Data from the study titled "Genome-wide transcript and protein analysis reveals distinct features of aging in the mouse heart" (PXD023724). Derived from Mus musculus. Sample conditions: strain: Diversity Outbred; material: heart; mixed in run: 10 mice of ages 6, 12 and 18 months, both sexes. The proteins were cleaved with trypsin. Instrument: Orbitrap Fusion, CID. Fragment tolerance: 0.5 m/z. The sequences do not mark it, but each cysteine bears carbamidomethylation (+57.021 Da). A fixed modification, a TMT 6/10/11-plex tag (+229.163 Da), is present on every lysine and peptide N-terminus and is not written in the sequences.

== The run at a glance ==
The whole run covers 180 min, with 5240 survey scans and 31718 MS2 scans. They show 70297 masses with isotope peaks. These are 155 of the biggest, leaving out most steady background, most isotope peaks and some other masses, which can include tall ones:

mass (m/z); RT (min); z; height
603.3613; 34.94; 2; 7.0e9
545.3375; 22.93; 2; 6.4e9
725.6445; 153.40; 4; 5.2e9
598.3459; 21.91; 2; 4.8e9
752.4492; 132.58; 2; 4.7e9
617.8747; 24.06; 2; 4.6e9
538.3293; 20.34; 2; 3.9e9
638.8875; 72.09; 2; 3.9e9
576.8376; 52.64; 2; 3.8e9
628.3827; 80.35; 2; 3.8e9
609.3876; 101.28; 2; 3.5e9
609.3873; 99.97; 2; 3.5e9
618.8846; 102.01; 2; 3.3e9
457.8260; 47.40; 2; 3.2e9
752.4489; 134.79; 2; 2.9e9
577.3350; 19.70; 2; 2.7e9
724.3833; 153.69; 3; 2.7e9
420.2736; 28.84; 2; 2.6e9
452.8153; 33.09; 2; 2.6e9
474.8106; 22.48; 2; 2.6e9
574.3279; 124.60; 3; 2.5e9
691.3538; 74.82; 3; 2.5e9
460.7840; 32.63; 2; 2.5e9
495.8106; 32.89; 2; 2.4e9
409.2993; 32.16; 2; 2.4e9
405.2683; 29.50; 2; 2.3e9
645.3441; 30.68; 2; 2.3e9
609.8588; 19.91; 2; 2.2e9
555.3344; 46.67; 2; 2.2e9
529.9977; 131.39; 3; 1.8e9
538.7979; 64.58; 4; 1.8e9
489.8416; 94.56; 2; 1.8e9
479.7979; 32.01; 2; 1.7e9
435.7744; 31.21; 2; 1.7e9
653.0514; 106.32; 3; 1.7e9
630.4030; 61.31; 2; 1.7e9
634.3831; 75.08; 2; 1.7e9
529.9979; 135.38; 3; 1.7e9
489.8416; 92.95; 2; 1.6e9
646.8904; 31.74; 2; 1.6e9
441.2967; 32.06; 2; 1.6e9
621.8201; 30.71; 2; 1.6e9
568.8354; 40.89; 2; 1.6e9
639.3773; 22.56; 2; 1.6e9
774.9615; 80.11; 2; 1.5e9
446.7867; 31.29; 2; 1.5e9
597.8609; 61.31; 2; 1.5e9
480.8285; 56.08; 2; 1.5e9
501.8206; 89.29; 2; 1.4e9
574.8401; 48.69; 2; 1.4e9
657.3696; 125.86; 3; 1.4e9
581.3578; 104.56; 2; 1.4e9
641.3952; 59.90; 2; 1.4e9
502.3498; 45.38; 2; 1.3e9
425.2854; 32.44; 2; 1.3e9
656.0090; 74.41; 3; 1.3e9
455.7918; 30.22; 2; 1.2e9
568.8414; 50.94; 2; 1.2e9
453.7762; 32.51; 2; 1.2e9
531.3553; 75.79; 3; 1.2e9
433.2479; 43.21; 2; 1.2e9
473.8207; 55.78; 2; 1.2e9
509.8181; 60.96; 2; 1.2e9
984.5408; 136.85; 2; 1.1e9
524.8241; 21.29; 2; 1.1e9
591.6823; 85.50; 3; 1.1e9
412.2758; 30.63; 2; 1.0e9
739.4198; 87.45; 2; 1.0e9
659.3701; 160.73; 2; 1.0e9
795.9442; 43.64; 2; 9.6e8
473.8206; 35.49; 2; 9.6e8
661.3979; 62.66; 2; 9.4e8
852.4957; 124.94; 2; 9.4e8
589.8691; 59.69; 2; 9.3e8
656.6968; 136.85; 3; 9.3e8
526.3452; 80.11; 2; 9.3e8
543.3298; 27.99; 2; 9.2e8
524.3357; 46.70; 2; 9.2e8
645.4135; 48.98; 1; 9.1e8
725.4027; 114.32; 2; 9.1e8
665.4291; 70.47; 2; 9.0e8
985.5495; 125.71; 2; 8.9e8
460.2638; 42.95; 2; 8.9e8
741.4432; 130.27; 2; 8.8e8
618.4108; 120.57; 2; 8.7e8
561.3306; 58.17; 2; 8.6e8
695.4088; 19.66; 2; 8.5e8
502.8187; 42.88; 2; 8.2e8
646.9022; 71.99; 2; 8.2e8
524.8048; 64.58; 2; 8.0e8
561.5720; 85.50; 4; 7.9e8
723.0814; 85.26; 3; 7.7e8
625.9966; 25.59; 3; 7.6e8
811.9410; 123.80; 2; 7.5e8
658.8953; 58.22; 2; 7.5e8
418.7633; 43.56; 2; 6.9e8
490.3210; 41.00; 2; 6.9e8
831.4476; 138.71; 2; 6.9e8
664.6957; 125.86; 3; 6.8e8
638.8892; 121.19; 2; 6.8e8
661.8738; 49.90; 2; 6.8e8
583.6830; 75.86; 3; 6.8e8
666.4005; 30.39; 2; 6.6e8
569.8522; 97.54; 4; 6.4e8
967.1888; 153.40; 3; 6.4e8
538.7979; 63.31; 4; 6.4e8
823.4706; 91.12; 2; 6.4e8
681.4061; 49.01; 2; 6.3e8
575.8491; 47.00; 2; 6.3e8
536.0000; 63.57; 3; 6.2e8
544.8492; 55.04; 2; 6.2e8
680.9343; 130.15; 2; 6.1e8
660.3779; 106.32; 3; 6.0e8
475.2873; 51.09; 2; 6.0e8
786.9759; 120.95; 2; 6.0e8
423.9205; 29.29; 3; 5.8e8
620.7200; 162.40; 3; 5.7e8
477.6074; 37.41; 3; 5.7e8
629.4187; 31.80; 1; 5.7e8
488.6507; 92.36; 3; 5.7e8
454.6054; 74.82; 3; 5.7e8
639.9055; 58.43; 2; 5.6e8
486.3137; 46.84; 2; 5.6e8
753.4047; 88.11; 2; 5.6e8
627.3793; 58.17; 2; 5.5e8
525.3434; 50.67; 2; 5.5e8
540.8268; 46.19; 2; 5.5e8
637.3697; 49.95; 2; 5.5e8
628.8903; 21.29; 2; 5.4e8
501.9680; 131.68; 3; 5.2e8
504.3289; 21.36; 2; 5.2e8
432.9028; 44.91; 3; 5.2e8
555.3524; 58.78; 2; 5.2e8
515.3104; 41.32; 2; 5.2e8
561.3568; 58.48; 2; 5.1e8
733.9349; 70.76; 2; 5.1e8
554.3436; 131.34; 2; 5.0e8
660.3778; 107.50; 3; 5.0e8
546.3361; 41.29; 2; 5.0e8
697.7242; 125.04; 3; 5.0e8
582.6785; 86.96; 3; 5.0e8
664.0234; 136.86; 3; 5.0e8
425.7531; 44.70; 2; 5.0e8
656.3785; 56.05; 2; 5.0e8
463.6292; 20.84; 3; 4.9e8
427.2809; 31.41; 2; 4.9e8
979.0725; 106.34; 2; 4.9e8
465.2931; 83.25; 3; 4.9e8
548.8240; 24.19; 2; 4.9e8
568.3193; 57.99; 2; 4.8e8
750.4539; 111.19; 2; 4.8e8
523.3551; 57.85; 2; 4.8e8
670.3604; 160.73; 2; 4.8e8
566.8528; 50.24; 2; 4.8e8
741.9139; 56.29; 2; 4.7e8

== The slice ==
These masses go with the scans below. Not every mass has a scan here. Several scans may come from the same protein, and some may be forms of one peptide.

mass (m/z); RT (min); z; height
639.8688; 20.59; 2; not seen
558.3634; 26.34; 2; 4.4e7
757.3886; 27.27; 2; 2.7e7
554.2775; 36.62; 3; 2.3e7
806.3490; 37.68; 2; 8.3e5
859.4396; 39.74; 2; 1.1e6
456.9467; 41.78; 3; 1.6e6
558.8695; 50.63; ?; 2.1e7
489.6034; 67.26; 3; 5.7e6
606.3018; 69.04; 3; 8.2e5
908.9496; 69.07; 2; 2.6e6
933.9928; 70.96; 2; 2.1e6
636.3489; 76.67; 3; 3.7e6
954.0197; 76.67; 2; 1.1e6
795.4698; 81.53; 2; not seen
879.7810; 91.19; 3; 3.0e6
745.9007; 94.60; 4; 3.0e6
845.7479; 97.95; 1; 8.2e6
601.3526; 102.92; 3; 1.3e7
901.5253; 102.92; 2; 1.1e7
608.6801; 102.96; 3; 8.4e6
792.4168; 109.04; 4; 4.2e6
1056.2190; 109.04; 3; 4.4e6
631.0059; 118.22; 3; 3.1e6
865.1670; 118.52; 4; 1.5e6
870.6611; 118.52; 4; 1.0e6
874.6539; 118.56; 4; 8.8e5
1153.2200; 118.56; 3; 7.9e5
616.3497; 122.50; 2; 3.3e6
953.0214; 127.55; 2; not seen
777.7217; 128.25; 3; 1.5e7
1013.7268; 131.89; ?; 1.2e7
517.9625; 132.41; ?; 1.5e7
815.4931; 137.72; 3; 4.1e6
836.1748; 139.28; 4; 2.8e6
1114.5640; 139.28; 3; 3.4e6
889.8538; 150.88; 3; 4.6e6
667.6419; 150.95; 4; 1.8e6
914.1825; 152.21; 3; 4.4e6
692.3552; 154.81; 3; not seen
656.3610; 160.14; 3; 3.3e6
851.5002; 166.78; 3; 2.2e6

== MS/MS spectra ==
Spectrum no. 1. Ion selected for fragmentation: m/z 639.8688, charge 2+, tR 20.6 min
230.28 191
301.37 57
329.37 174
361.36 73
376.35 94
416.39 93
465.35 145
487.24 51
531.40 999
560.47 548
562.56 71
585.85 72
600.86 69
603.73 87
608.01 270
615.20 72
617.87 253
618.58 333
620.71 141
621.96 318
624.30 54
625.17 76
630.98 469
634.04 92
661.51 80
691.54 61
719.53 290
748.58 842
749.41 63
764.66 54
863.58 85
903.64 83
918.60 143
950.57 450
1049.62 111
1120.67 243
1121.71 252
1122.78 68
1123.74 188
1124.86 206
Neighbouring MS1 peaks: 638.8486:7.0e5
Candidate: VSDSTPSK
Reliability: 99%
Close rivals: nothing close
Peaks accounted for:
- a1+, 301.37
- b1+, 329.37
- y1+, 376.35
- b2+, 416.39
- b3+, 531.40
- y3+, 560.47
- b4+, 618.58
- prec-H2O++, 630.98
- y4+, 661.51
- a5+, 691.54
- b5+, 719.53
- y5+, 748.58
- y5+ isotope, 749.41
- y6+, 863.58
- b7+, 903.64
- y7+, 950.57

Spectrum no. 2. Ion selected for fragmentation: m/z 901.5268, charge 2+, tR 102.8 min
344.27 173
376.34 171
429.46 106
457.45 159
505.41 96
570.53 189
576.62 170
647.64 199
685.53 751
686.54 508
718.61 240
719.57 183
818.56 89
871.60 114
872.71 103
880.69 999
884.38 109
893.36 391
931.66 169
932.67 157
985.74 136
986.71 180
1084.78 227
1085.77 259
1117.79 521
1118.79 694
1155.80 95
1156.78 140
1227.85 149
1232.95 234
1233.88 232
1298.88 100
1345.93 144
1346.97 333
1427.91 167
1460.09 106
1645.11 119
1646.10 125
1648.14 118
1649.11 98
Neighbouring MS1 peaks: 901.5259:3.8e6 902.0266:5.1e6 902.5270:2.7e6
Candidate: NILDSVNVAAAEK
Reliability: 99%
Close rivals: nothing close
Peaks accounted for:
- b1+, 344.27
- y1+, 376.34
- a2+, 429.46
- b2+, 457.45
- y2+, 505.41
- b3+, 570.53
- y3+, 576.62
- y4+, 647.64
- b4+, 685.53
- y5+, 718.61
- b6+, 871.60
- y7+, 931.66
- b7+, 985.74
- b8+, 1084.78
- y9+, 1117.79
- b9+, 1155.80
- y10+, 1232.95
- y11+, 1345.93

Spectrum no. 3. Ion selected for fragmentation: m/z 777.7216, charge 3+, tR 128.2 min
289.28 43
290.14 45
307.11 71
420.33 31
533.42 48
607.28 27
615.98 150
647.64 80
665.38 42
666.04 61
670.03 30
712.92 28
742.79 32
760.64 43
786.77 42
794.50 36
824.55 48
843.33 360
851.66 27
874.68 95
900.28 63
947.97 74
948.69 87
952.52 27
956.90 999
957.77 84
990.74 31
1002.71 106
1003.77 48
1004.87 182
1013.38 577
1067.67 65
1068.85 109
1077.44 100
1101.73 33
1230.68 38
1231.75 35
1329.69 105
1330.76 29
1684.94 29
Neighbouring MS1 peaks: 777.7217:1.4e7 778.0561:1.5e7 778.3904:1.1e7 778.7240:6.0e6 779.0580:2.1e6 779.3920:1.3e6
Candidate: VSNTYGTDYVQNLNLLQC
Reliability: 99%
Close rivals: nothing close
Peaks accounted for:
- y2-H2O+, 289.28
- y2-NH3+, 290.14
- y2+, 307.11
- y3+, 420.33
- y4+, 533.42
- b9++, 615.98
- y5+, 647.64
- b10++, 665.38
- y6+, 760.64
- b12++, 786.77
- b5+, 794.50
- b13++, 843.33
- b6+, 851.66
- y7+, 874.68
- b14++, 900.28
- b7+, 952.52
- b15++, 956.90
- y8+, 1002.71
- y8+ isotope, 1003.77
- b16++, 1013.38
- b8+, 1067.67
- b17++, 1077.44
- y9+, 1101.73
- b9+, 1230.68
- b9+ isotope, 1231.75
- b10+, 1329.69
- b10+ isotope, 1330.76
- b13+, 1684.94

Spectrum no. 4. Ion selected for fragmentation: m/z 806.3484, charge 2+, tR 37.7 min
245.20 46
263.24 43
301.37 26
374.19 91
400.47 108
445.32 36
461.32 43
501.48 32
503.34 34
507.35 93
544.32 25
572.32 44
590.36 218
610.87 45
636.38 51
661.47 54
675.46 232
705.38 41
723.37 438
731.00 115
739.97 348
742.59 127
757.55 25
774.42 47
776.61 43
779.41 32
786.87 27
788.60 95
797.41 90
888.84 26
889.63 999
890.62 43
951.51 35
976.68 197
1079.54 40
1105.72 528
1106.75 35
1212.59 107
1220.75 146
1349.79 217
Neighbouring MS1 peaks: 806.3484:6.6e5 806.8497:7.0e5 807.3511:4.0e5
Candidate: AVTCDISEDEED
Reliability: 99%
Close rivals: nothing close
Peaks accounted for:
- y2-H2O+, 245.20
- y2+, 263.24
- b1+, 301.37
- y3-H2O+, 374.19
- b2+, 400.47
- b3+, 501.48
- y4+, 507.35
- y5+, 636.38
- b4+, 661.47
- y6-H2O+, 705.38
- y6+, 723.37
- b5+, 776.61
- prec-H2O++, 797.41
- b6+, 889.63
- b6+ isotope, 890.62
- y8+, 951.51
- b7+, 976.68
- b8+, 1105.72
- b8+ isotope, 1106.75
- y10+, 1212.59
- b9+, 1220.75
- b10+, 1349.79

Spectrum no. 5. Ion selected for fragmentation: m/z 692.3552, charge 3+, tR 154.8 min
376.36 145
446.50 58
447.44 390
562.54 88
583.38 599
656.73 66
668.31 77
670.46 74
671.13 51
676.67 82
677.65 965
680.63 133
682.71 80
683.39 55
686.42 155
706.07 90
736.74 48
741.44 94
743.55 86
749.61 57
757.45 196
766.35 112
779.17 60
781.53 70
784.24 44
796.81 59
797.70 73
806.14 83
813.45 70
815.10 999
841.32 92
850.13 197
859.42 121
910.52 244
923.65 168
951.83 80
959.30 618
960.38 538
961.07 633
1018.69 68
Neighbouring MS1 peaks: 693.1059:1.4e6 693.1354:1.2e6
Candidate: not identified

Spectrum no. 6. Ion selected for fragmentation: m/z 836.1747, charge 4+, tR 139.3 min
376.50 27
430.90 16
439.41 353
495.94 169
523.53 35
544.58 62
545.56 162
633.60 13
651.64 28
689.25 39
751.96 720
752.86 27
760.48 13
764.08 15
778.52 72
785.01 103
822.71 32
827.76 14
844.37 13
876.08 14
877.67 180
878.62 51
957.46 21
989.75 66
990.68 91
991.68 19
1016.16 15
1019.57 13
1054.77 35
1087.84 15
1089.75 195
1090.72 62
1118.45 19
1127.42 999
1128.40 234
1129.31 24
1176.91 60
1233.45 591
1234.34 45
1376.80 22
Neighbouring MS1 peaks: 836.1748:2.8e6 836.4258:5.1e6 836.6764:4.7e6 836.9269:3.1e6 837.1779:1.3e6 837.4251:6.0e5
Candidate: SSEMNVLVPQDDDYREFPIPEQFK
Reliability: 99%
Close rivals: nothing close
Peaks accounted for:
- y1+, 376.50
- y5++ or b6++, 439.41
- y6++ or b7++, 495.94
- y2+, 523.53
- y7++, 544.58
- b8++, 545.56
- y3+, 651.64
- y16+++, 751.96
- b5+, 778.52
- y17+++, 785.01
- y5+, 877.67
- y5+ isotope, 878.62
- y13++, 957.46
- b7+ or y6+, 990.68
- b16++, 1054.77
- b8+, 1089.75
- b8+ isotope, 1090.72
- y16++, 1127.42
- y18++ or b19++, 1233.45

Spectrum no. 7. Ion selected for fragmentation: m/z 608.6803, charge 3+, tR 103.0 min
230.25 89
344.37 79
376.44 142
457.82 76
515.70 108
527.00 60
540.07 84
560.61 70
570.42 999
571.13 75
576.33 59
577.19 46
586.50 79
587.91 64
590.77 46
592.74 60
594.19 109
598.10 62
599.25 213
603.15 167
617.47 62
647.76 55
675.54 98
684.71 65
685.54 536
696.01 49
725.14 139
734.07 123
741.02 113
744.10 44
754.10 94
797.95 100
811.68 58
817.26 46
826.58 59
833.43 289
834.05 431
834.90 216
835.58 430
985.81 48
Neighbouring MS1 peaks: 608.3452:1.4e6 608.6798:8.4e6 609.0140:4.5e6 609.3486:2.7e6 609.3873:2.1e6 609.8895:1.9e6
Relative to scan 2, this peptide measures about 21.98 Da heavier. The peaks in common include scan 2's b1+, b4+, b7+ and y1+.
Candidate: NILDSVNVAAAEK with a sodium ion in place of a proton (+21.982 Da); the site is not settled
Reliability: 90%
Close rivals: nothing close
Peaks accounted for:
- b1+, 344.37
- y1+, 376.44
- y8++, 527.00
- b3+ or y9++, 570.42
- prec-H2O+++, 603.15
- y11-H2O++, 675.54
- y11++, 684.71
- b4+, 685.54
- b12++, 725.14
- y12++, 741.02
- b7+, 985.81

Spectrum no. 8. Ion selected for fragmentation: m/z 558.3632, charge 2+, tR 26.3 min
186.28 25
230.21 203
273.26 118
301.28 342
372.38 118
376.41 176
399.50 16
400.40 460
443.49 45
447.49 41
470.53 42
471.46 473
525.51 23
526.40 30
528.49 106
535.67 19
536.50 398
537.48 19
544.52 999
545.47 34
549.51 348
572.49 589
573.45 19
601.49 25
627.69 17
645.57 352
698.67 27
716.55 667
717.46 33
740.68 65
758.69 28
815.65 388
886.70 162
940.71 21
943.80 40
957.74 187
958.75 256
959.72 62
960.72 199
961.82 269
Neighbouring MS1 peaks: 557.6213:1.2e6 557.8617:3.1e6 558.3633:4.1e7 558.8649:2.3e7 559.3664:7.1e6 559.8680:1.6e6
Candidate: AVATPAK
Reliability: 99%
Close rivals: nothing close
Peaks accounted for:
- a1+, 273.26
- b1+, 301.28
- a2+, 372.38
- y1+, 376.41
- b2+, 400.40
- a3+, 443.49
- y2+, 447.49
- b3+, 471.46
- y3-H2O+, 526.40
- y3+, 544.52
- y3+ isotope, 545.47
- prec-H2O++, 549.51
- b4+, 572.49
- b4+ isotope, 573.45
- y4+, 645.57
- y5-H2O+, 698.67
- y5+, 716.55
- y5+ isotope, 717.46
- b6+, 740.68
- y6+, 815.65

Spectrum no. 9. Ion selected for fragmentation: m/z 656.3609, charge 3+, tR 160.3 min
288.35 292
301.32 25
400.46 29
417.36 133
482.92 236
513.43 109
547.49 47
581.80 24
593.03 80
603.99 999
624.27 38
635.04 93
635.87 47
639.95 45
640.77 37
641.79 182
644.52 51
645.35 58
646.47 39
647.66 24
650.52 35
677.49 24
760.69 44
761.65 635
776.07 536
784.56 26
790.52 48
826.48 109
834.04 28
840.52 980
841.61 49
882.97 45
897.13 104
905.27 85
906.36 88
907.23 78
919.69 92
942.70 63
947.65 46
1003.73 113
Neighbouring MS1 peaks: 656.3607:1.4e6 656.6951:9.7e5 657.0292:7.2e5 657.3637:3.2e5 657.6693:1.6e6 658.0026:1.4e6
Candidate: AVFVDLEPTVIDEIR and a sodium ion in place of a proton (+21.982 Da), position not fixed by the fragments
Reliability: 90%
Close rivals: nothing close
Peaks accounted for:
- y2+, 288.35
- b1+, 301.32
- b2+, 400.46
- y3+, 417.36
- b7++, 513.43
- y10++, 603.99
- y5+, 645.35
- prec-H2O+++, 650.52
- b5+, 761.65
- b12++, 776.07
- y13++, 784.56
- y14++, 834.04
- b13++, 840.52
- b14++, 897.13
- y8+, 942.70

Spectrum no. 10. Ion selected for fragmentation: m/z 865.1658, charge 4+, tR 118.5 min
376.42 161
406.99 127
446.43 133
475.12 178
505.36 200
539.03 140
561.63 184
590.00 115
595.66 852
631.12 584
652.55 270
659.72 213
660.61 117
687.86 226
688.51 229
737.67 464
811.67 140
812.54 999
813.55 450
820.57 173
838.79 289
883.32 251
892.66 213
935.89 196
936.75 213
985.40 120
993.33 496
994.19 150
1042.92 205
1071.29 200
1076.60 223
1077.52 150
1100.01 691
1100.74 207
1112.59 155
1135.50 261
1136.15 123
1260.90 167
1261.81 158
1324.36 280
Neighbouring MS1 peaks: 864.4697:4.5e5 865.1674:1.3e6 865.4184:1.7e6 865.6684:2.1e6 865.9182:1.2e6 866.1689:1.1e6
Candidate: STELCAGQLAGGVDSCQGDSGGPLVCFEK
Reliability: 99%
Close rivals: nothing close
Peaks accounted for:
- y1+, 376.42
- y4++, 406.99
- b6++, 446.43
- y2+, 505.36
- b8++, 539.03
- y7++, 561.63
- y8++, 590.00
- b9++, 595.66
- b10++, 631.12
- y3+, 652.55
- b13++, 737.67
- y4+, 812.54
- y4+ isotope, 813.55
- b5+, 820.57
- b15++, 838.79
- y15++, 935.89
- y16++, 993.33
- y17++, 1042.92
- y18++, 1071.29
- b8+, 1076.60
- b8+ isotope, 1077.52
- y20++, 1135.50
- b10+, 1260.90
- b10+ isotope, 1261.81

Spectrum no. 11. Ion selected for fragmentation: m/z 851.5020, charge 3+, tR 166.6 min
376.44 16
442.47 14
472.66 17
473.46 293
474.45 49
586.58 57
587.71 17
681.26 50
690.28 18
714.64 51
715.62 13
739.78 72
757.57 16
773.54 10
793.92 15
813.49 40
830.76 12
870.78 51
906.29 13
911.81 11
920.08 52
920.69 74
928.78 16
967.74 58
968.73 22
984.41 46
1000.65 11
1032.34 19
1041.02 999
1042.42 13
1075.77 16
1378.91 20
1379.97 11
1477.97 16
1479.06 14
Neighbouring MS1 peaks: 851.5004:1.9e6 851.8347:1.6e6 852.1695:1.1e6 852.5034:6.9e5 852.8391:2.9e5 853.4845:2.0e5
Candidate: LVNNSPLPQSVVFDVQIPK
Reliability: 99%
Close rivals: nothing close
Peaks accounted for:
- y1+, 376.44
- b2+, 442.47
- y2+, 473.46
- y2+ isotope, 474.45
- y3+, 586.58
- y3+ isotope, 587.71
- y4+, 714.64
- y4+ isotope, 715.62
- b12++, 739.78
- b5+, 757.57
- b14++, 870.78
- b15++, 920.08
- b7+, 967.74
- b7+ isotope, 968.73
- b16++, 984.41
- b17++, 1041.02
- y7+, 1075.77
- b11+, 1378.91
- b11+ isotope, 1379.97
- b12+, 1477.97
- b12+ isotope, 1479.06

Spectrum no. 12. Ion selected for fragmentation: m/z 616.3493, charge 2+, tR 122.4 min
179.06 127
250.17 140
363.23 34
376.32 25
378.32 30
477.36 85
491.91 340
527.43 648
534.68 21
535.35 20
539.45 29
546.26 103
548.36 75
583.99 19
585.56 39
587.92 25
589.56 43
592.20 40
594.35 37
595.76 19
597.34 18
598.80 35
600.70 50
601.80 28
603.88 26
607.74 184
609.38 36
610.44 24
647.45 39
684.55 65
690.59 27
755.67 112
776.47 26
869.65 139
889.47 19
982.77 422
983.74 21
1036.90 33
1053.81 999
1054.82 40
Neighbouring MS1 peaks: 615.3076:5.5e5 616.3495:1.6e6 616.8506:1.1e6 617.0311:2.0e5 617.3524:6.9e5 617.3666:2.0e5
Candidate: LIEVANLAC
Reliability: 99%
Close rivals: nothing close
Peaks accounted for:
- y1+, 179.06
- y2+, 250.17
- y3+, 363.23
- y4+, 477.36
- y5+, 548.36
- b3+, 585.56
- prec-H2O++, 607.74
- y6+, 647.45
- b4+, 684.55
- b5+, 755.67
- y7+, 776.47
- b6+, 869.65
- b7+, 982.77
- b7+ isotope, 983.74
- b8+, 1053.81
- b8+ isotope, 1054.82

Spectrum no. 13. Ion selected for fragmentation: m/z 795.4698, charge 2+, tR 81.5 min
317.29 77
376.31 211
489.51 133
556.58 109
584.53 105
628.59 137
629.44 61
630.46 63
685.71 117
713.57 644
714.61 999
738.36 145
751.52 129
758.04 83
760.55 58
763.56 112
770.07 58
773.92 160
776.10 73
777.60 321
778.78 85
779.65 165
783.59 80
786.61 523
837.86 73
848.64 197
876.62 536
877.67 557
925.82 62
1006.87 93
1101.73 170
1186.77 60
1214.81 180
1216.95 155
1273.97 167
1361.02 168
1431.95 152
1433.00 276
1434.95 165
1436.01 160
Candidate: SGPLEYPQLK
Reliability: 99%
Close rivals: nothing close
Peaks accounted for:
- b1+, 317.29
- y1+, 376.31
- y2+, 489.51
- a4+, 556.58
- b4+, 584.53
- y9-H2O++, 628.59
- b5+, 713.57
- y4+, 714.61
- prec-H2O++, 786.61
- a6+, 848.64
- b6+, 876.62
- y5+, 877.67
- y6+, 1006.87
- b8+, 1101.73
- a9+, 1186.77
- b9+, 1214.81
- y8+, 1216.95
- y9+, 1273.97

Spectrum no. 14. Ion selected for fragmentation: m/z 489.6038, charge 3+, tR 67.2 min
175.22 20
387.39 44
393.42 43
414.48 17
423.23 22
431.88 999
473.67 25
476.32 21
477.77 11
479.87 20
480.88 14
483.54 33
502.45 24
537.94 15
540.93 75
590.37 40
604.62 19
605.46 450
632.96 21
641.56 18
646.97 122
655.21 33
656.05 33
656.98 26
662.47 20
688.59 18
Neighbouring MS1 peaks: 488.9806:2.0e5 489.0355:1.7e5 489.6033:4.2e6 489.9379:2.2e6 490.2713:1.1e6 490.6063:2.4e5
Candidate: YPN(deam)GFRDVLR
Reliability: 99%
Close rivals: nothing close
Peaks accounted for:
- y1+, 175.22
- y3+, 387.39
- b1+, 393.42
- y7++, 431.88
- b6++, 483.54
- y4+, 502.45
- b7++, 540.93
- b8++, 590.37
- b3+, 605.46
- b9++, 646.97
- b4+, 662.47

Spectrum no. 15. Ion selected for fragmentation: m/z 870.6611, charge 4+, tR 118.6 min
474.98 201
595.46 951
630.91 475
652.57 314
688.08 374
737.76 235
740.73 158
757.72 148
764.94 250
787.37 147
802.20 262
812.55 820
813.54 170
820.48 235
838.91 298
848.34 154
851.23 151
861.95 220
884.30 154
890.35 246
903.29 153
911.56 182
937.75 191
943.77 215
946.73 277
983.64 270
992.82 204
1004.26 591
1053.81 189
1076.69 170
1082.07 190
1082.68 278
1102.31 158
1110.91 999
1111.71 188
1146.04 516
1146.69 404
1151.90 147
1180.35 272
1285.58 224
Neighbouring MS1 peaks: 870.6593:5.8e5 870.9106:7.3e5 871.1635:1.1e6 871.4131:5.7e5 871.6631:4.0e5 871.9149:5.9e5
Candidate: STELCAGQLAGGVDSCQGDSGGPLVCFEK and a sodium ion in place of a proton (+21.982 Da), position not fixed by the fragments
Reliability: 40%
Close rivals: other - 60%
Peaks accounted for:
- b9++, 595.46
- b10++, 630.91
- y3+, 652.57
- b12++, 688.08
- y4+, 812.55
- y4+ isotope, 813.54
- b5+, 820.48
- b15++, 838.91
- y14++, 903.29
- y5+, 911.56
- y15++, 946.73
- y16++, 1004.26
- y17++, 1053.81
- b8+, 1076.69
- y18++, 1082.07
- y19++, 1110.91
- y20++, 1146.04
- b21++, 1151.90
- b22++, 1180.35

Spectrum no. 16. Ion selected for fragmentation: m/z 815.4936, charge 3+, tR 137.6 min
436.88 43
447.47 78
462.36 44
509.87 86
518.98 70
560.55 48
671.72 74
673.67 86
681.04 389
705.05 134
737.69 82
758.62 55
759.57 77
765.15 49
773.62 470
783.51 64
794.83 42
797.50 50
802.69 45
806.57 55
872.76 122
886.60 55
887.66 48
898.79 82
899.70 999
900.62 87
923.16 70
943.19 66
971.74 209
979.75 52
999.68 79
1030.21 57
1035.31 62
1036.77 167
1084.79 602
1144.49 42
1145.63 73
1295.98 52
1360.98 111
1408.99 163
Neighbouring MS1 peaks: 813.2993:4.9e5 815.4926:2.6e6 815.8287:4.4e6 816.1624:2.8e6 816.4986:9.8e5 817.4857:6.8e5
Candidate: GVTIASGGVLPNIHPELLAK
Reliability: 99%
Close rivals: nothing close
Peaks accounted for:
- y2+, 447.47
- y7++, 518.98
- y3+, 560.55
- b5+, 671.72
- y4+, 673.67
- y10++, 681.04
- b13++, 705.05
- y11++, 737.69
- b6+, 758.62
- b14++, 773.62
- y5+, 802.69
- b8+, 872.76
- b16++, 886.60
- y6+, 899.70
- y6+ isotope, 900.62
- y16++, 923.16
- b17++, 943.19
- b9+, 971.74
- y17++, 979.75
- b18++, 999.68
- y18++, 1030.21
- b19++, 1035.31
- y7+, 1036.77
- b10+, 1084.79
- b12+, 1295.98
- y10+, 1360.98
- b13+, 1408.99

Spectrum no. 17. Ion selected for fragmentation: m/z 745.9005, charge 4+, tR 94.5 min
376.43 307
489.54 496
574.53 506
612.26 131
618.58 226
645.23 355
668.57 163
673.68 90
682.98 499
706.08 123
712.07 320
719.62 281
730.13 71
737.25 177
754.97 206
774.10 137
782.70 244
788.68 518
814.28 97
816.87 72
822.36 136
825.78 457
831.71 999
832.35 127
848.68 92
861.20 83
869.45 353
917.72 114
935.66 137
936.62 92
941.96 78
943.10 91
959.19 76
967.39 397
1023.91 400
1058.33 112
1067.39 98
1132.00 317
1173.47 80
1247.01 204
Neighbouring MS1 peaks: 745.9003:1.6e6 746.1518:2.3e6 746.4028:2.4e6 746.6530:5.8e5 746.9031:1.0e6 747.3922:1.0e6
Candidate: WRVEYQEDRNDLVISETELK
Reliability: 99%
Close rivals: nothing close
Peaks accounted for:
- y1+, 376.43
- y2+, 489.54
- y8++ or b11+++, 574.53
- b12+++, 612.26
- y3+, 618.58
- b13+++, 645.23
- b8++, 668.57
- y15+++, 673.68
- b14+++, 682.98
- b15+++, 712.07
- y4+, 719.62
- b16+++, 754.97
- b17+++, 788.68
- b18+++, 831.71
- y5+, 848.68
- b11++, 861.20
- b19+++, 869.45
- b12++, 917.72
- y6+, 935.66
- y6+ isotope, 936.62
- b13++, 967.39
- b14++, 1023.91
- b15-H2O++, 1058.33
- b15++, 1067.39
- b16++, 1132.00
- b17-H2O++, 1173.47
- b18++, 1247.01

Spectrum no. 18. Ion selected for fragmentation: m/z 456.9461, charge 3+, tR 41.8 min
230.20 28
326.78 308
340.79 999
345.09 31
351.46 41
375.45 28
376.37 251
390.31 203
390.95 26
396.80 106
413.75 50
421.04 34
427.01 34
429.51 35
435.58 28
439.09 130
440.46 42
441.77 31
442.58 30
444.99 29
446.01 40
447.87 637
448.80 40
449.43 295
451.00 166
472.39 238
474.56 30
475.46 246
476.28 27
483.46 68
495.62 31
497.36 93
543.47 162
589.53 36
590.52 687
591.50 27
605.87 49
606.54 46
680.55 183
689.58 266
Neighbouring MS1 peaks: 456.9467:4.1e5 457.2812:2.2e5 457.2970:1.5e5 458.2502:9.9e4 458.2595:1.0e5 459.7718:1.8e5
Candidate: IEAHVDVK
Reliability: 99%
Close rivals: nothing close
Peaks accounted for:
- b4++, 340.79
- y1+, 376.37
- b5++, 390.31
- b6-H2O++, 439.09
- b6++, 447.87
- y6++, 449.43
- b2+, 472.39
- y2+, 475.46
- y2+ isotope, 476.28
- b7++, 497.36
- b3+, 543.47
- y3+, 590.52
- y3+ isotope, 591.50
- b4+, 680.55
- y4+, 689.58

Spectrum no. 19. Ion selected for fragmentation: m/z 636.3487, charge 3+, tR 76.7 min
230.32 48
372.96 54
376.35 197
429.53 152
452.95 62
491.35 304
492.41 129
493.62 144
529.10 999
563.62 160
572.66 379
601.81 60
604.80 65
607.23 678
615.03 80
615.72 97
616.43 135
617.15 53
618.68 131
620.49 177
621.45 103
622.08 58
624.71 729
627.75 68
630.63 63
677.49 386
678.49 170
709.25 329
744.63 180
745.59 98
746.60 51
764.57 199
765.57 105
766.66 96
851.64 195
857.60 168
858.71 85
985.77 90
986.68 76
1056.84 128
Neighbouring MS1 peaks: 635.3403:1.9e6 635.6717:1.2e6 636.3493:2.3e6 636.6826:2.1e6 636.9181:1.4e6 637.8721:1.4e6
Candidate: CLLQIQASSGEN(deam)K
Reliability: 99%
Close rivals: nothing close
Peaks accounted for:
- b4++, 372.96
- y1+, 376.35
- b5++, 429.53
- y7-H2O++, 452.95
- y2+, 491.35
- y2+ isotope, 492.41
- b6++, 493.62
- b7++, 529.10
- b8-H2O++, 563.62
- b8++, 572.66
- b9-H2O++, 607.23
- b3+, 616.43
- y3+, 620.49
- prec-H2O+++, 630.63
- y4+, 677.49
- y4+ isotope, 678.49
- b11++, 709.25
- b4+, 744.63
- b4+ isotope, 745.59
- y5+, 764.57
- y5+ isotope, 765.57
- y6+, 851.64
- b5+, 857.60
- b5+ isotope, 858.71
- b6+, 985.77
- b7+, 1056.84

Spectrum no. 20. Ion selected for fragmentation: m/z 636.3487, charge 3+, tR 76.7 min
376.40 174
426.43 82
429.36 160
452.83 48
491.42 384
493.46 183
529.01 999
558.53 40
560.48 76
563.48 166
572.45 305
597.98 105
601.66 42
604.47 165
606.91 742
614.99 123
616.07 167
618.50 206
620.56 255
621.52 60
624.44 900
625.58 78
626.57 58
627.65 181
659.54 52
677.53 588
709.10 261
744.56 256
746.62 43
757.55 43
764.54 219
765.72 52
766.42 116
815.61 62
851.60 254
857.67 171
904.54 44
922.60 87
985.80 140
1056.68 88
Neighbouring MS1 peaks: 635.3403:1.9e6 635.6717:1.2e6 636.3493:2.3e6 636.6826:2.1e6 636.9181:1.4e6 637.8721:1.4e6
Same precursor as scan 19 and at about the same time. Shared peaks include scan 19's b8++, b11++, y1+, y2+, y3+, y4+, y5+ and y6+.
Candidate: CLLQIQASSGEN(deam)K
Reliability: 99%
Close rivals: nothing close
Peaks accounted for:
- y1+, 376.40
- y6++, 426.43
- b5++, 429.36
- y7-H2O++, 452.83
- y2+, 491.42
- b6++, 493.46
- b7++, 529.01
- b8-H2O++, 563.48
- b8++, 572.45
- b9-H2O++, 606.91
- b9++, 616.07
- y3+, 620.56
- y3+ isotope, 621.52
- y4-H2O+, 659.54
- y4+, 677.53
- b11++, 709.10
- b4+, 744.56
- y5-H2O+, 746.62
- b12-H2O++, 757.55
- y5+, 764.54
- y5+ isotope, 765.72
- b12++, 766.42
- y6+, 851.60
- b5+, 857.67
- y7-H2O+, 904.54
- y7+, 922.60
- b6+, 985.80
- b7+, 1056.68

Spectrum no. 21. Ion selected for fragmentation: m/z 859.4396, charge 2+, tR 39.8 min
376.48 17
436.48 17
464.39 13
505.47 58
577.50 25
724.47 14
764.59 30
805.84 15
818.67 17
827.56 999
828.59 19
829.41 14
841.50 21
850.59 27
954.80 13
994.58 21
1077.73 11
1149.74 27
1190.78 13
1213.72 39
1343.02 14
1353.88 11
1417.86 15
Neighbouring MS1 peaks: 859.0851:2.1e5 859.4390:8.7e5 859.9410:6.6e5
Candidate: AYLM(ox)TEGSDEK
Reliability: 99%
Close rivals: nothing close
Peaks accounted for:
- y1+, 376.48
- b2+, 464.39
- y2+, 505.47
- b3+, 577.50
- y5+, 764.59
- prec-H2O++, 850.59
- b9+, 1213.72

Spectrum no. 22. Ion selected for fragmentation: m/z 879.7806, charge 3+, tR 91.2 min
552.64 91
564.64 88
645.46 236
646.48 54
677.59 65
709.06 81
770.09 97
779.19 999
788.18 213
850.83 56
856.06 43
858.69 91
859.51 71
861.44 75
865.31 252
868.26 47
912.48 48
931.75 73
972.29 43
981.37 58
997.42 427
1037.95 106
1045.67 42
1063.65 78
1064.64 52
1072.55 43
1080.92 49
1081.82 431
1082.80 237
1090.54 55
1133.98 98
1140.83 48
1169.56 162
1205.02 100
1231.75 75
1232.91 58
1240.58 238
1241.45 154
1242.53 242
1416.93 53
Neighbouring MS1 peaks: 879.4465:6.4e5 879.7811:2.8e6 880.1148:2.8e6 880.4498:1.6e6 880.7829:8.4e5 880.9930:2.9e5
Candidate: AASADSTTEGTPTDGFTVLSTK, carrying a sodium ion in place of a proton (+21.982 Da) at an undetermined site
Reliability: 40%
Close rivals: other - 60%
Peaks accounted for:
- y3+, 564.64
- b5+, 645.46
- b5+ isotope, 646.48
- y4+, 677.59
- y11++, 709.06
- b14-H2O++, 770.09
- b14++, 779.19
- y13++, 788.18
- b17++, 931.75
- b18-H2O++, 972.29
- b18++, 981.37
- y17++, 997.42
- b19++, 1037.95
- b9+, 1063.65
- b9+ isotope, 1064.64
- y8+, 1081.82
- y8+ isotope, 1082.80
- y20++, 1133.98
- y21++, 1169.56
- y11+, 1416.93

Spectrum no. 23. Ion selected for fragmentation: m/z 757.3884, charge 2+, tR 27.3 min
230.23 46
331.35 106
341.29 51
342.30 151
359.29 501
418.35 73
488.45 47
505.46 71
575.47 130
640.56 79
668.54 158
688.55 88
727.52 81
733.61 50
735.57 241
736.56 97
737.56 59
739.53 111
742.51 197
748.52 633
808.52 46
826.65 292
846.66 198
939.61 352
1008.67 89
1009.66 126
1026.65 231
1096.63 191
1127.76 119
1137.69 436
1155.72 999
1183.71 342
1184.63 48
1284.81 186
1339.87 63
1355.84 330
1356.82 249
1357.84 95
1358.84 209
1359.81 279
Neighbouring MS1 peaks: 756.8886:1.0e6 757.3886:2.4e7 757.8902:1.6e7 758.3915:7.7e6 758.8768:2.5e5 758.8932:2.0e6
Candidate: TSSYSALSEPSR
Reliability: 99%
Close rivals: nothing close
Peaks accounted for:
- b1+, 331.35
- y3-H2O+, 341.29
- y3-NH3+, 342.30
- y3+, 359.29
- b2+, 418.35
- y4+, 488.45
- b3+, 505.46
- y5+, 575.47
- a4+, 640.56
- b4+, 668.54
- y6+, 688.55
- a5+, 727.52
- y7-NH3+, 742.51
- prec-H2O++, 748.52
- b6-H2O+, 808.52
- b6+, 826.65
- y8+, 846.66
- b7+, 939.61
- b8-H2O+, 1008.67
- y9+, 1009.66
- b8+, 1026.65
- y10+, 1096.63
- a9+, 1127.76
- b9-H2O+, 1137.69
- b9+, 1155.72
- y11+, 1183.71
- y11+ isotope, 1184.63
- b11+, 1339.87

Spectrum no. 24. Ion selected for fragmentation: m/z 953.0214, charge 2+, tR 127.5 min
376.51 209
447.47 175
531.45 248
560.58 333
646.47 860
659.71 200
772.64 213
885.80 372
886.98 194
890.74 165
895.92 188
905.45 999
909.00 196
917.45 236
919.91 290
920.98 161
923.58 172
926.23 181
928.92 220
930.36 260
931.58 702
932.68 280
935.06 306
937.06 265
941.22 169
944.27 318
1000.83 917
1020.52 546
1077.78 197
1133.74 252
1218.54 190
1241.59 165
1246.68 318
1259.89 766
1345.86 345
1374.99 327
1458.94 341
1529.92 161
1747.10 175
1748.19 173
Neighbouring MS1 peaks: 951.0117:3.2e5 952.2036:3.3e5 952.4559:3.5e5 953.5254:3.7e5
Candidate: WDDSGN(deam)DIIVLAK
Reliability: 99%
Close rivals: nothing close
Peaks accounted for:
- y1+, 376.51
- y2+, 447.47
- b2+, 531.45
- y3+, 560.58
- b3+, 646.47
- y4+, 659.71
- y5+, 772.64
- y6+, 885.80
- y6+ isotope, 886.98
- b6+, 905.45
- prec-H2O++, 944.27
- y7+, 1000.83
- b7+, 1020.52
- b8+, 1133.74
- b9+, 1246.68
- y10+, 1259.89
- b10+, 1345.86
- y11+, 1374.99
- b11+, 1458.94
- b12+, 1529.92

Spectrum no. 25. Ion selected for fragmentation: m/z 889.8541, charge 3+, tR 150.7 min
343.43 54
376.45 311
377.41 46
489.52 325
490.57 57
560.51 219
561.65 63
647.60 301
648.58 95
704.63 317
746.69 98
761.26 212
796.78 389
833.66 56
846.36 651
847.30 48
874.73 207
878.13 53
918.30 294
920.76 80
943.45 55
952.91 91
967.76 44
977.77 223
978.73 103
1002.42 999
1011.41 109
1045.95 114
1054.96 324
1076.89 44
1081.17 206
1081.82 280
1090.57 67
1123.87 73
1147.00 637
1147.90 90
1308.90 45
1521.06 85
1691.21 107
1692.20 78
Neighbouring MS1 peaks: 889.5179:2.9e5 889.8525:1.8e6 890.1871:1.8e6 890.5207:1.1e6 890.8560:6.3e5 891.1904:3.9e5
Candidate: LPAVGGNEGVGQVIAVGSSVSALK
Reliability: 99%
Close rivals: nothing close
Peaks accounted for:
- b1+, 343.43
- y1+, 376.45
- y1+ isotope, 377.41
- y2+, 489.52
- y2+ isotope, 490.57
- y3+, 560.51
- y3+ isotope, 561.65
- y4+, 647.60
- y4+ isotope, 648.58
- b13++, 704.63
- y5+, 746.69
- b14++, 761.26
- b15++, 796.78
- y6+, 833.66
- b16++, 846.36
- b17++, 874.73
- b18++, 918.30
- y7+, 920.76
- b19-H2O++, 952.91
- b8+, 967.76
- y8+, 977.77
- y8+ isotope, 978.73
- b20-H2O++, 1002.42
- b20++, 1011.41
- b21-H2O++, 1045.95
- b21++, 1054.96
- y9+, 1076.89
- b22-H2O++, 1081.17
- b22++, 1090.57
- b10+, 1123.87
- b23++, 1147.00
- y10+, 1147.90
- b12+, 1308.90
- b14+, 1521.06
- b16+, 1691.21
- b16+ isotope, 1692.20

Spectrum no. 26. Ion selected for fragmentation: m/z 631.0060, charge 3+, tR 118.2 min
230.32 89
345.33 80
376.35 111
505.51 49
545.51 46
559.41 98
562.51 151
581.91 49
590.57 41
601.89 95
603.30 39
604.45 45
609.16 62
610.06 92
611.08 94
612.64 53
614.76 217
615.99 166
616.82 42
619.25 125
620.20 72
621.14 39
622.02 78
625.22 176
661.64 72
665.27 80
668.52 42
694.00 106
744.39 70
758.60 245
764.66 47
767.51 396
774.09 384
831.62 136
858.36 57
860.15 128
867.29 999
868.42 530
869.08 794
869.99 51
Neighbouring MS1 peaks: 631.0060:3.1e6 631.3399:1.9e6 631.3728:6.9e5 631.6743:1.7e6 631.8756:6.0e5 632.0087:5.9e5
Candidate: unknown

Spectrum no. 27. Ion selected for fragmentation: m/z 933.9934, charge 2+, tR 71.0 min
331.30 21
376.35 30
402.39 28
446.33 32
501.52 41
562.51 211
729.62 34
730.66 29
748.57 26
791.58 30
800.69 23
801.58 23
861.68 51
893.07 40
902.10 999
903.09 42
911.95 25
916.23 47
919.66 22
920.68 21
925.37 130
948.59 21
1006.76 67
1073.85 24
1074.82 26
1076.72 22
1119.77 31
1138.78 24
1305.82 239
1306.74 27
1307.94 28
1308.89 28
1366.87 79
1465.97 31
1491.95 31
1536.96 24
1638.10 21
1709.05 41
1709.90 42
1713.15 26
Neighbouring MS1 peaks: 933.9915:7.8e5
Candidate: TAVSCLSQNDWK
Reliability: 99%
Close rivals: nothing close
Peaks accounted for:
- b1+, 331.30
- y1+, 376.35
- b2+, 402.39
- b3+, 501.52
- y2+, 562.51
- b5+, 748.57
- y4+, 791.58
- b6+, 861.68
- y5+, 919.66
- prec-H2O++, 925.37
- b7+, 948.59
- y6+, 1006.76
- b8+, 1076.72
- y7+, 1119.77
- b10+, 1305.82
- b10+ isotope, 1306.74
- y9+, 1366.87
- y10+, 1465.97
- b11+, 1491.95
- y11+, 1536.96

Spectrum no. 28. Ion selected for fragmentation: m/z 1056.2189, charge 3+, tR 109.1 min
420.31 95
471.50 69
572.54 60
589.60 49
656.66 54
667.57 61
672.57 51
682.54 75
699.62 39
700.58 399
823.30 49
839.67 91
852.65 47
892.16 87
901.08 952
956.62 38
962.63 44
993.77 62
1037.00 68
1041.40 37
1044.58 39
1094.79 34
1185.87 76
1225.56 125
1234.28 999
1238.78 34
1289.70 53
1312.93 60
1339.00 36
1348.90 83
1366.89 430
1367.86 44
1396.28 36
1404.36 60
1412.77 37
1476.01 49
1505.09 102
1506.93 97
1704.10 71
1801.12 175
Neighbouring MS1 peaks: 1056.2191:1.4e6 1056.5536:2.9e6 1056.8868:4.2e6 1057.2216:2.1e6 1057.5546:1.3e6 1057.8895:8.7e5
Candidate: LQTQPPSLSGQPPMYSGTLDCFRK
Reliability: 99%
Close rivals: nothing close
Peaks accounted for:
- y4++, 420.31
- b2+, 471.50
- b3+, 572.54
- a4+, 672.57
- b4-H2O+, 682.54
- b4+, 700.58
- y20+++, 823.30
- y4+, 839.67
- y12++, 852.65
- y13-H2O++, 892.16
- y13++, 901.08
- b16-H2O++, 962.63
- y15++, 993.77
- b8+, 1094.79
- y19++, 1185.87
- y20-H2O++, 1225.56
- y20++, 1234.28
- b10+, 1238.78
- y9+, 1312.93
- a11+, 1339.00
- y22++ or b11-H2O+, 1348.90
- b11+, 1366.89
- b11+ isotope, 1367.86
- b23++, 1396.28
- y23++, 1412.77
- y10+, 1476.01
- y12+, 1704.10
- y13+, 1801.12

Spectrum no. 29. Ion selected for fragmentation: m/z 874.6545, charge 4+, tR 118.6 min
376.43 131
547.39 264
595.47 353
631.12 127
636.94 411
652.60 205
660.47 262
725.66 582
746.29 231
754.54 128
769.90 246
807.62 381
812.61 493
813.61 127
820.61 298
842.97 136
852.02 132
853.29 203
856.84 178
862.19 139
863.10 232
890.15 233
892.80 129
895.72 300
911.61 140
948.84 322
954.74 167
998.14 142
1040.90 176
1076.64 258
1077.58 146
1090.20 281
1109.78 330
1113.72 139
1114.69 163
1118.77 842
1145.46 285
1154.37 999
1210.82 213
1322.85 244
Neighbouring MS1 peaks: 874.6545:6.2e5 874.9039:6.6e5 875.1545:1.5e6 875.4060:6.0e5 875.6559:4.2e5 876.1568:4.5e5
Relative to scan 10, this peptide measures about 37.95 Da heavier. The peaks in common include that scan's b5+, b8+, b9++, y1+, y3+ and y4+. Shifted by that mass, divided by the ion's charge: scan 10's y15++ to 954.74, y18++ to 1090.20, y20++ to 1154.37.
Candidate: STELCAGQLAGGVDSCQGDSGGPLVCFEK, carrying a calcium ion in place of two protons (+37.947 Da) at an undetermined site
Reliability: 90%
Close rivals: nothing close
Peaks accounted for:
- y1+, 376.43
- b3+, 547.39
- b9++, 595.47
- y3+, 652.60
- b4+, 660.47
- y4+, 812.61
- y4+ isotope, 813.61
- b5+, 820.61
- y5+, 911.61
- b7+, 948.84
- y15++, 954.74
- b8+, 1076.64
- b8+ isotope, 1077.58
- y18++, 1090.20
- y19-H2O++, 1109.78
- y19++, 1118.77
- y20++, 1154.37
- y21++, 1210.82
- y10+, 1322.85

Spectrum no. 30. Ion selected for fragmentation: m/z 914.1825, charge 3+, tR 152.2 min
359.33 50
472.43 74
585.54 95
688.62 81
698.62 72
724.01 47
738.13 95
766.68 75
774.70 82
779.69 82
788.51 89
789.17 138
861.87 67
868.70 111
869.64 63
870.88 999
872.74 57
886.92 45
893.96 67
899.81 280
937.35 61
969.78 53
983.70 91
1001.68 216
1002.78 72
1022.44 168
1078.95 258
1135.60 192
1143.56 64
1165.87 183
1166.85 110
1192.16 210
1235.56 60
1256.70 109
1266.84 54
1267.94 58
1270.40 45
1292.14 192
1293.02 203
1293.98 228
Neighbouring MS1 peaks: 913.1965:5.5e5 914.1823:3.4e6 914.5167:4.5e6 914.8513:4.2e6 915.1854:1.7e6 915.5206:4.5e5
Candidate: none found

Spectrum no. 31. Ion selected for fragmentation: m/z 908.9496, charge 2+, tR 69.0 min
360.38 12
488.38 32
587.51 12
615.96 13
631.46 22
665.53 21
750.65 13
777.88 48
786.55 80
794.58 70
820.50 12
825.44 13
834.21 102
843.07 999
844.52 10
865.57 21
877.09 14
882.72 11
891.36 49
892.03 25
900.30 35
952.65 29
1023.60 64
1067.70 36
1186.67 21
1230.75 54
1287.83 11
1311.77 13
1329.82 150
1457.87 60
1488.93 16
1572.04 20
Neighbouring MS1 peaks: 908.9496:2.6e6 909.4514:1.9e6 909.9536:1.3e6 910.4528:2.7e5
Compared with scan 3, the neutral mass is about 514.26 Da lighter. Shared peaks include scan 3's b5+, b7+, b8+, b9+ and b10+. Moved by the same mass: that scan's y7+ to 360.38 (y3+ here), y8+ to 488.38 (y4+ here), y9+ to 587.51 (y5+ here).
Candidate: VSNTYGTDYVQNLN
Reliability: 99%
Close rivals: nothing close
Peaks accounted for:
- y3+, 360.38
- y4+, 488.38
- y5+, 587.51
- b4+, 631.46
- b5+, 794.58
- y7+, 865.57
- prec-H2O++, 900.30
- b7+, 952.65
- y9+, 1023.60
- b8+, 1067.70
- y10+, 1186.67
- b9+, 1230.75
- b10-H2O+, 1311.77
- b10+, 1329.82
- b11+, 1457.87
- b12+, 1572.04

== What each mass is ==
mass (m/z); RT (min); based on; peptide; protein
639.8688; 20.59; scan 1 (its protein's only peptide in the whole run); VSDSTPSK; Peak1 (rests on one peptide)
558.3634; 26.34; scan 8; AVATPAK; Ncl
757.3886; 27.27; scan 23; TSSYSALSEPSR; Mecr
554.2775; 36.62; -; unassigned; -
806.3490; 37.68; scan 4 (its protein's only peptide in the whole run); AVTCDISEDEED; Pcyt1a (rests on one peptide)
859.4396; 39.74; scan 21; AYLM(ox)TEGSDEK; Mfn1
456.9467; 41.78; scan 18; IEAHVDVK; Rps3a
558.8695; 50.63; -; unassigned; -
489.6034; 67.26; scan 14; YPN(deam)GFRDVLR; Slc25a20
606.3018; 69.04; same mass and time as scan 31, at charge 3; VSNTYGTDYVQNLN; Mtnd4l
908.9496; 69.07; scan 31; VSNTYGTDYVQNLN; Mtnd4l
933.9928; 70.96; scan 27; TAVSCLSQNDWK; Dcun1d1
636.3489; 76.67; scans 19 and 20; CLLQIQASSGEN(deam)K; Slc25a20
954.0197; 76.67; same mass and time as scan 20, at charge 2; CLLQIQASSGEN(deam)K; Slc25a20
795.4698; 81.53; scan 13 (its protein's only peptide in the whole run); SGPLEYPQLK; Cd74 (rests on one peptide)
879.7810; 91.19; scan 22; AASADSTTEGTPTDGFTVLSTK with a sodium ion in place of a proton (+21.982 Da) (unlocalised) (only a guess); Macroh2a1, if the peptide is right
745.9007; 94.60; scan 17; WRVEYQEDRNDLVISETELK; Cap2
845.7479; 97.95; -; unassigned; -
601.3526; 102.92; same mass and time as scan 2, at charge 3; NILDSVNVAAAEK; Mfn1
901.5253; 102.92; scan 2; NILDSVNVAAAEK; Mfn1
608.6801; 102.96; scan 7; NILDSVNVAAAEK with a sodium ion in place of a proton (+21.982 Da) (unlocalised); Mfn1
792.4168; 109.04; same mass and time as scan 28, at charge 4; LQTQPPSLSGQPPMYSGTLDCFRK; Slc25a20
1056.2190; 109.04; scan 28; LQTQPPSLSGQPPMYSGTLDCFRK; Slc25a20
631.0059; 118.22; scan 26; unassigned; -
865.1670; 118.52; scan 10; STELCAGQLAGGVDSCQGDSGGPLVCFEK; Plg
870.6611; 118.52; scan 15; STELCAGQLAGGVDSCQGDSGGPLVCFEK + a sodium ion in place of a proton (+21.982 Da) (site open) (only a guess); Plg, if the peptide is right
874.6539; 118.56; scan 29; STELCAGQLAGGVDSCQGDSGGPLVCFEK with a calcium ion in place of two protons (+37.947 Da); the site is not settled; Plg
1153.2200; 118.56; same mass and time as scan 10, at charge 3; STELCAGQLAGGVDSCQGDSGGPLVCFEK; Plg
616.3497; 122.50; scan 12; LIEVANLAC; Ctnna1
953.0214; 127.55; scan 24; WDDSGN(deam)DIIVLAK; Ctnna1 (or a close relative)
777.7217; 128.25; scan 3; VSNTYGTDYVQNLNLLQC; Mtnd4l
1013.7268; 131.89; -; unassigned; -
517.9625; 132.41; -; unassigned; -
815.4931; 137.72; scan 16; GVTIASGGVLPNIHPELLAK; Macroh2a1
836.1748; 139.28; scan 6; SSEMNVLVPQDDDYREFPIPEQFK; Cap2
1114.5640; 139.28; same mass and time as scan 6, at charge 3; SSEMNVLVPQDDDYREFPIPEQFK; Cap2
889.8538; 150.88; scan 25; LPAVGGNEGVGQVIAVGSSVSALK; Mecr
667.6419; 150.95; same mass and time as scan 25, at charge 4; LPAVGGNEGVGQVIAVGSSVSALK; Mecr
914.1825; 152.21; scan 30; unassigned; -
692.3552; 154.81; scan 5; unassigned; -
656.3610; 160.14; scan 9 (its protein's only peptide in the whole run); AVFVDLEPTVIDEIR and a sodium ion in place of a proton (+21.982 Da), position not fixed by the fragments; Tuba4a (rests on one peptide)
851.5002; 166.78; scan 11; LVNNSPLPQSVVFDVQIPK; Itih2

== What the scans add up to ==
- Scans 2, 7 and 21: 2 peptides of Mitofusin-1 (Mfn1, Q811U4). These scans cover residues 123-133 and 353-365 of its 741 residues.
- Scans 3 and 31: 2 peptides of NADH-ubiquinone oxidoreductase chain 4L (Mtnd4l, P03903). These scans cover residues 81-98 of its 98 residues.
- Scans 6 and 17: 2 peptides of Adenylyl cyclase-associated protein 2 (Cap2, Q9CYT6). These scans cover residues 331-350 and 436-459 of its 476 residues.
- Scans 12 and 24: 2 peptides of Catenin alpha-1 (Ctnna1, P26231). These scans cover residues 430-438 and 705-717 of its 906 residues. 1 of the peptides could also come from a close relative.
- Scans 14, 19, 20 and 28: 3 peptides of Mitochondrial carnitine/acylcarnitine carrier protein (Slc25a20, Q9Z2Z6). These scans cover residues 38-61, 136-148 and 245-254 of its 301 residues.
- Scans 23 and 25: 2 peptides of Enoyl-[acyl-carrier-protein] reductase, mitochondrial (Mecr, Q9DCS3). These scans cover residues 31-42 and 100-123 of its 373 residues.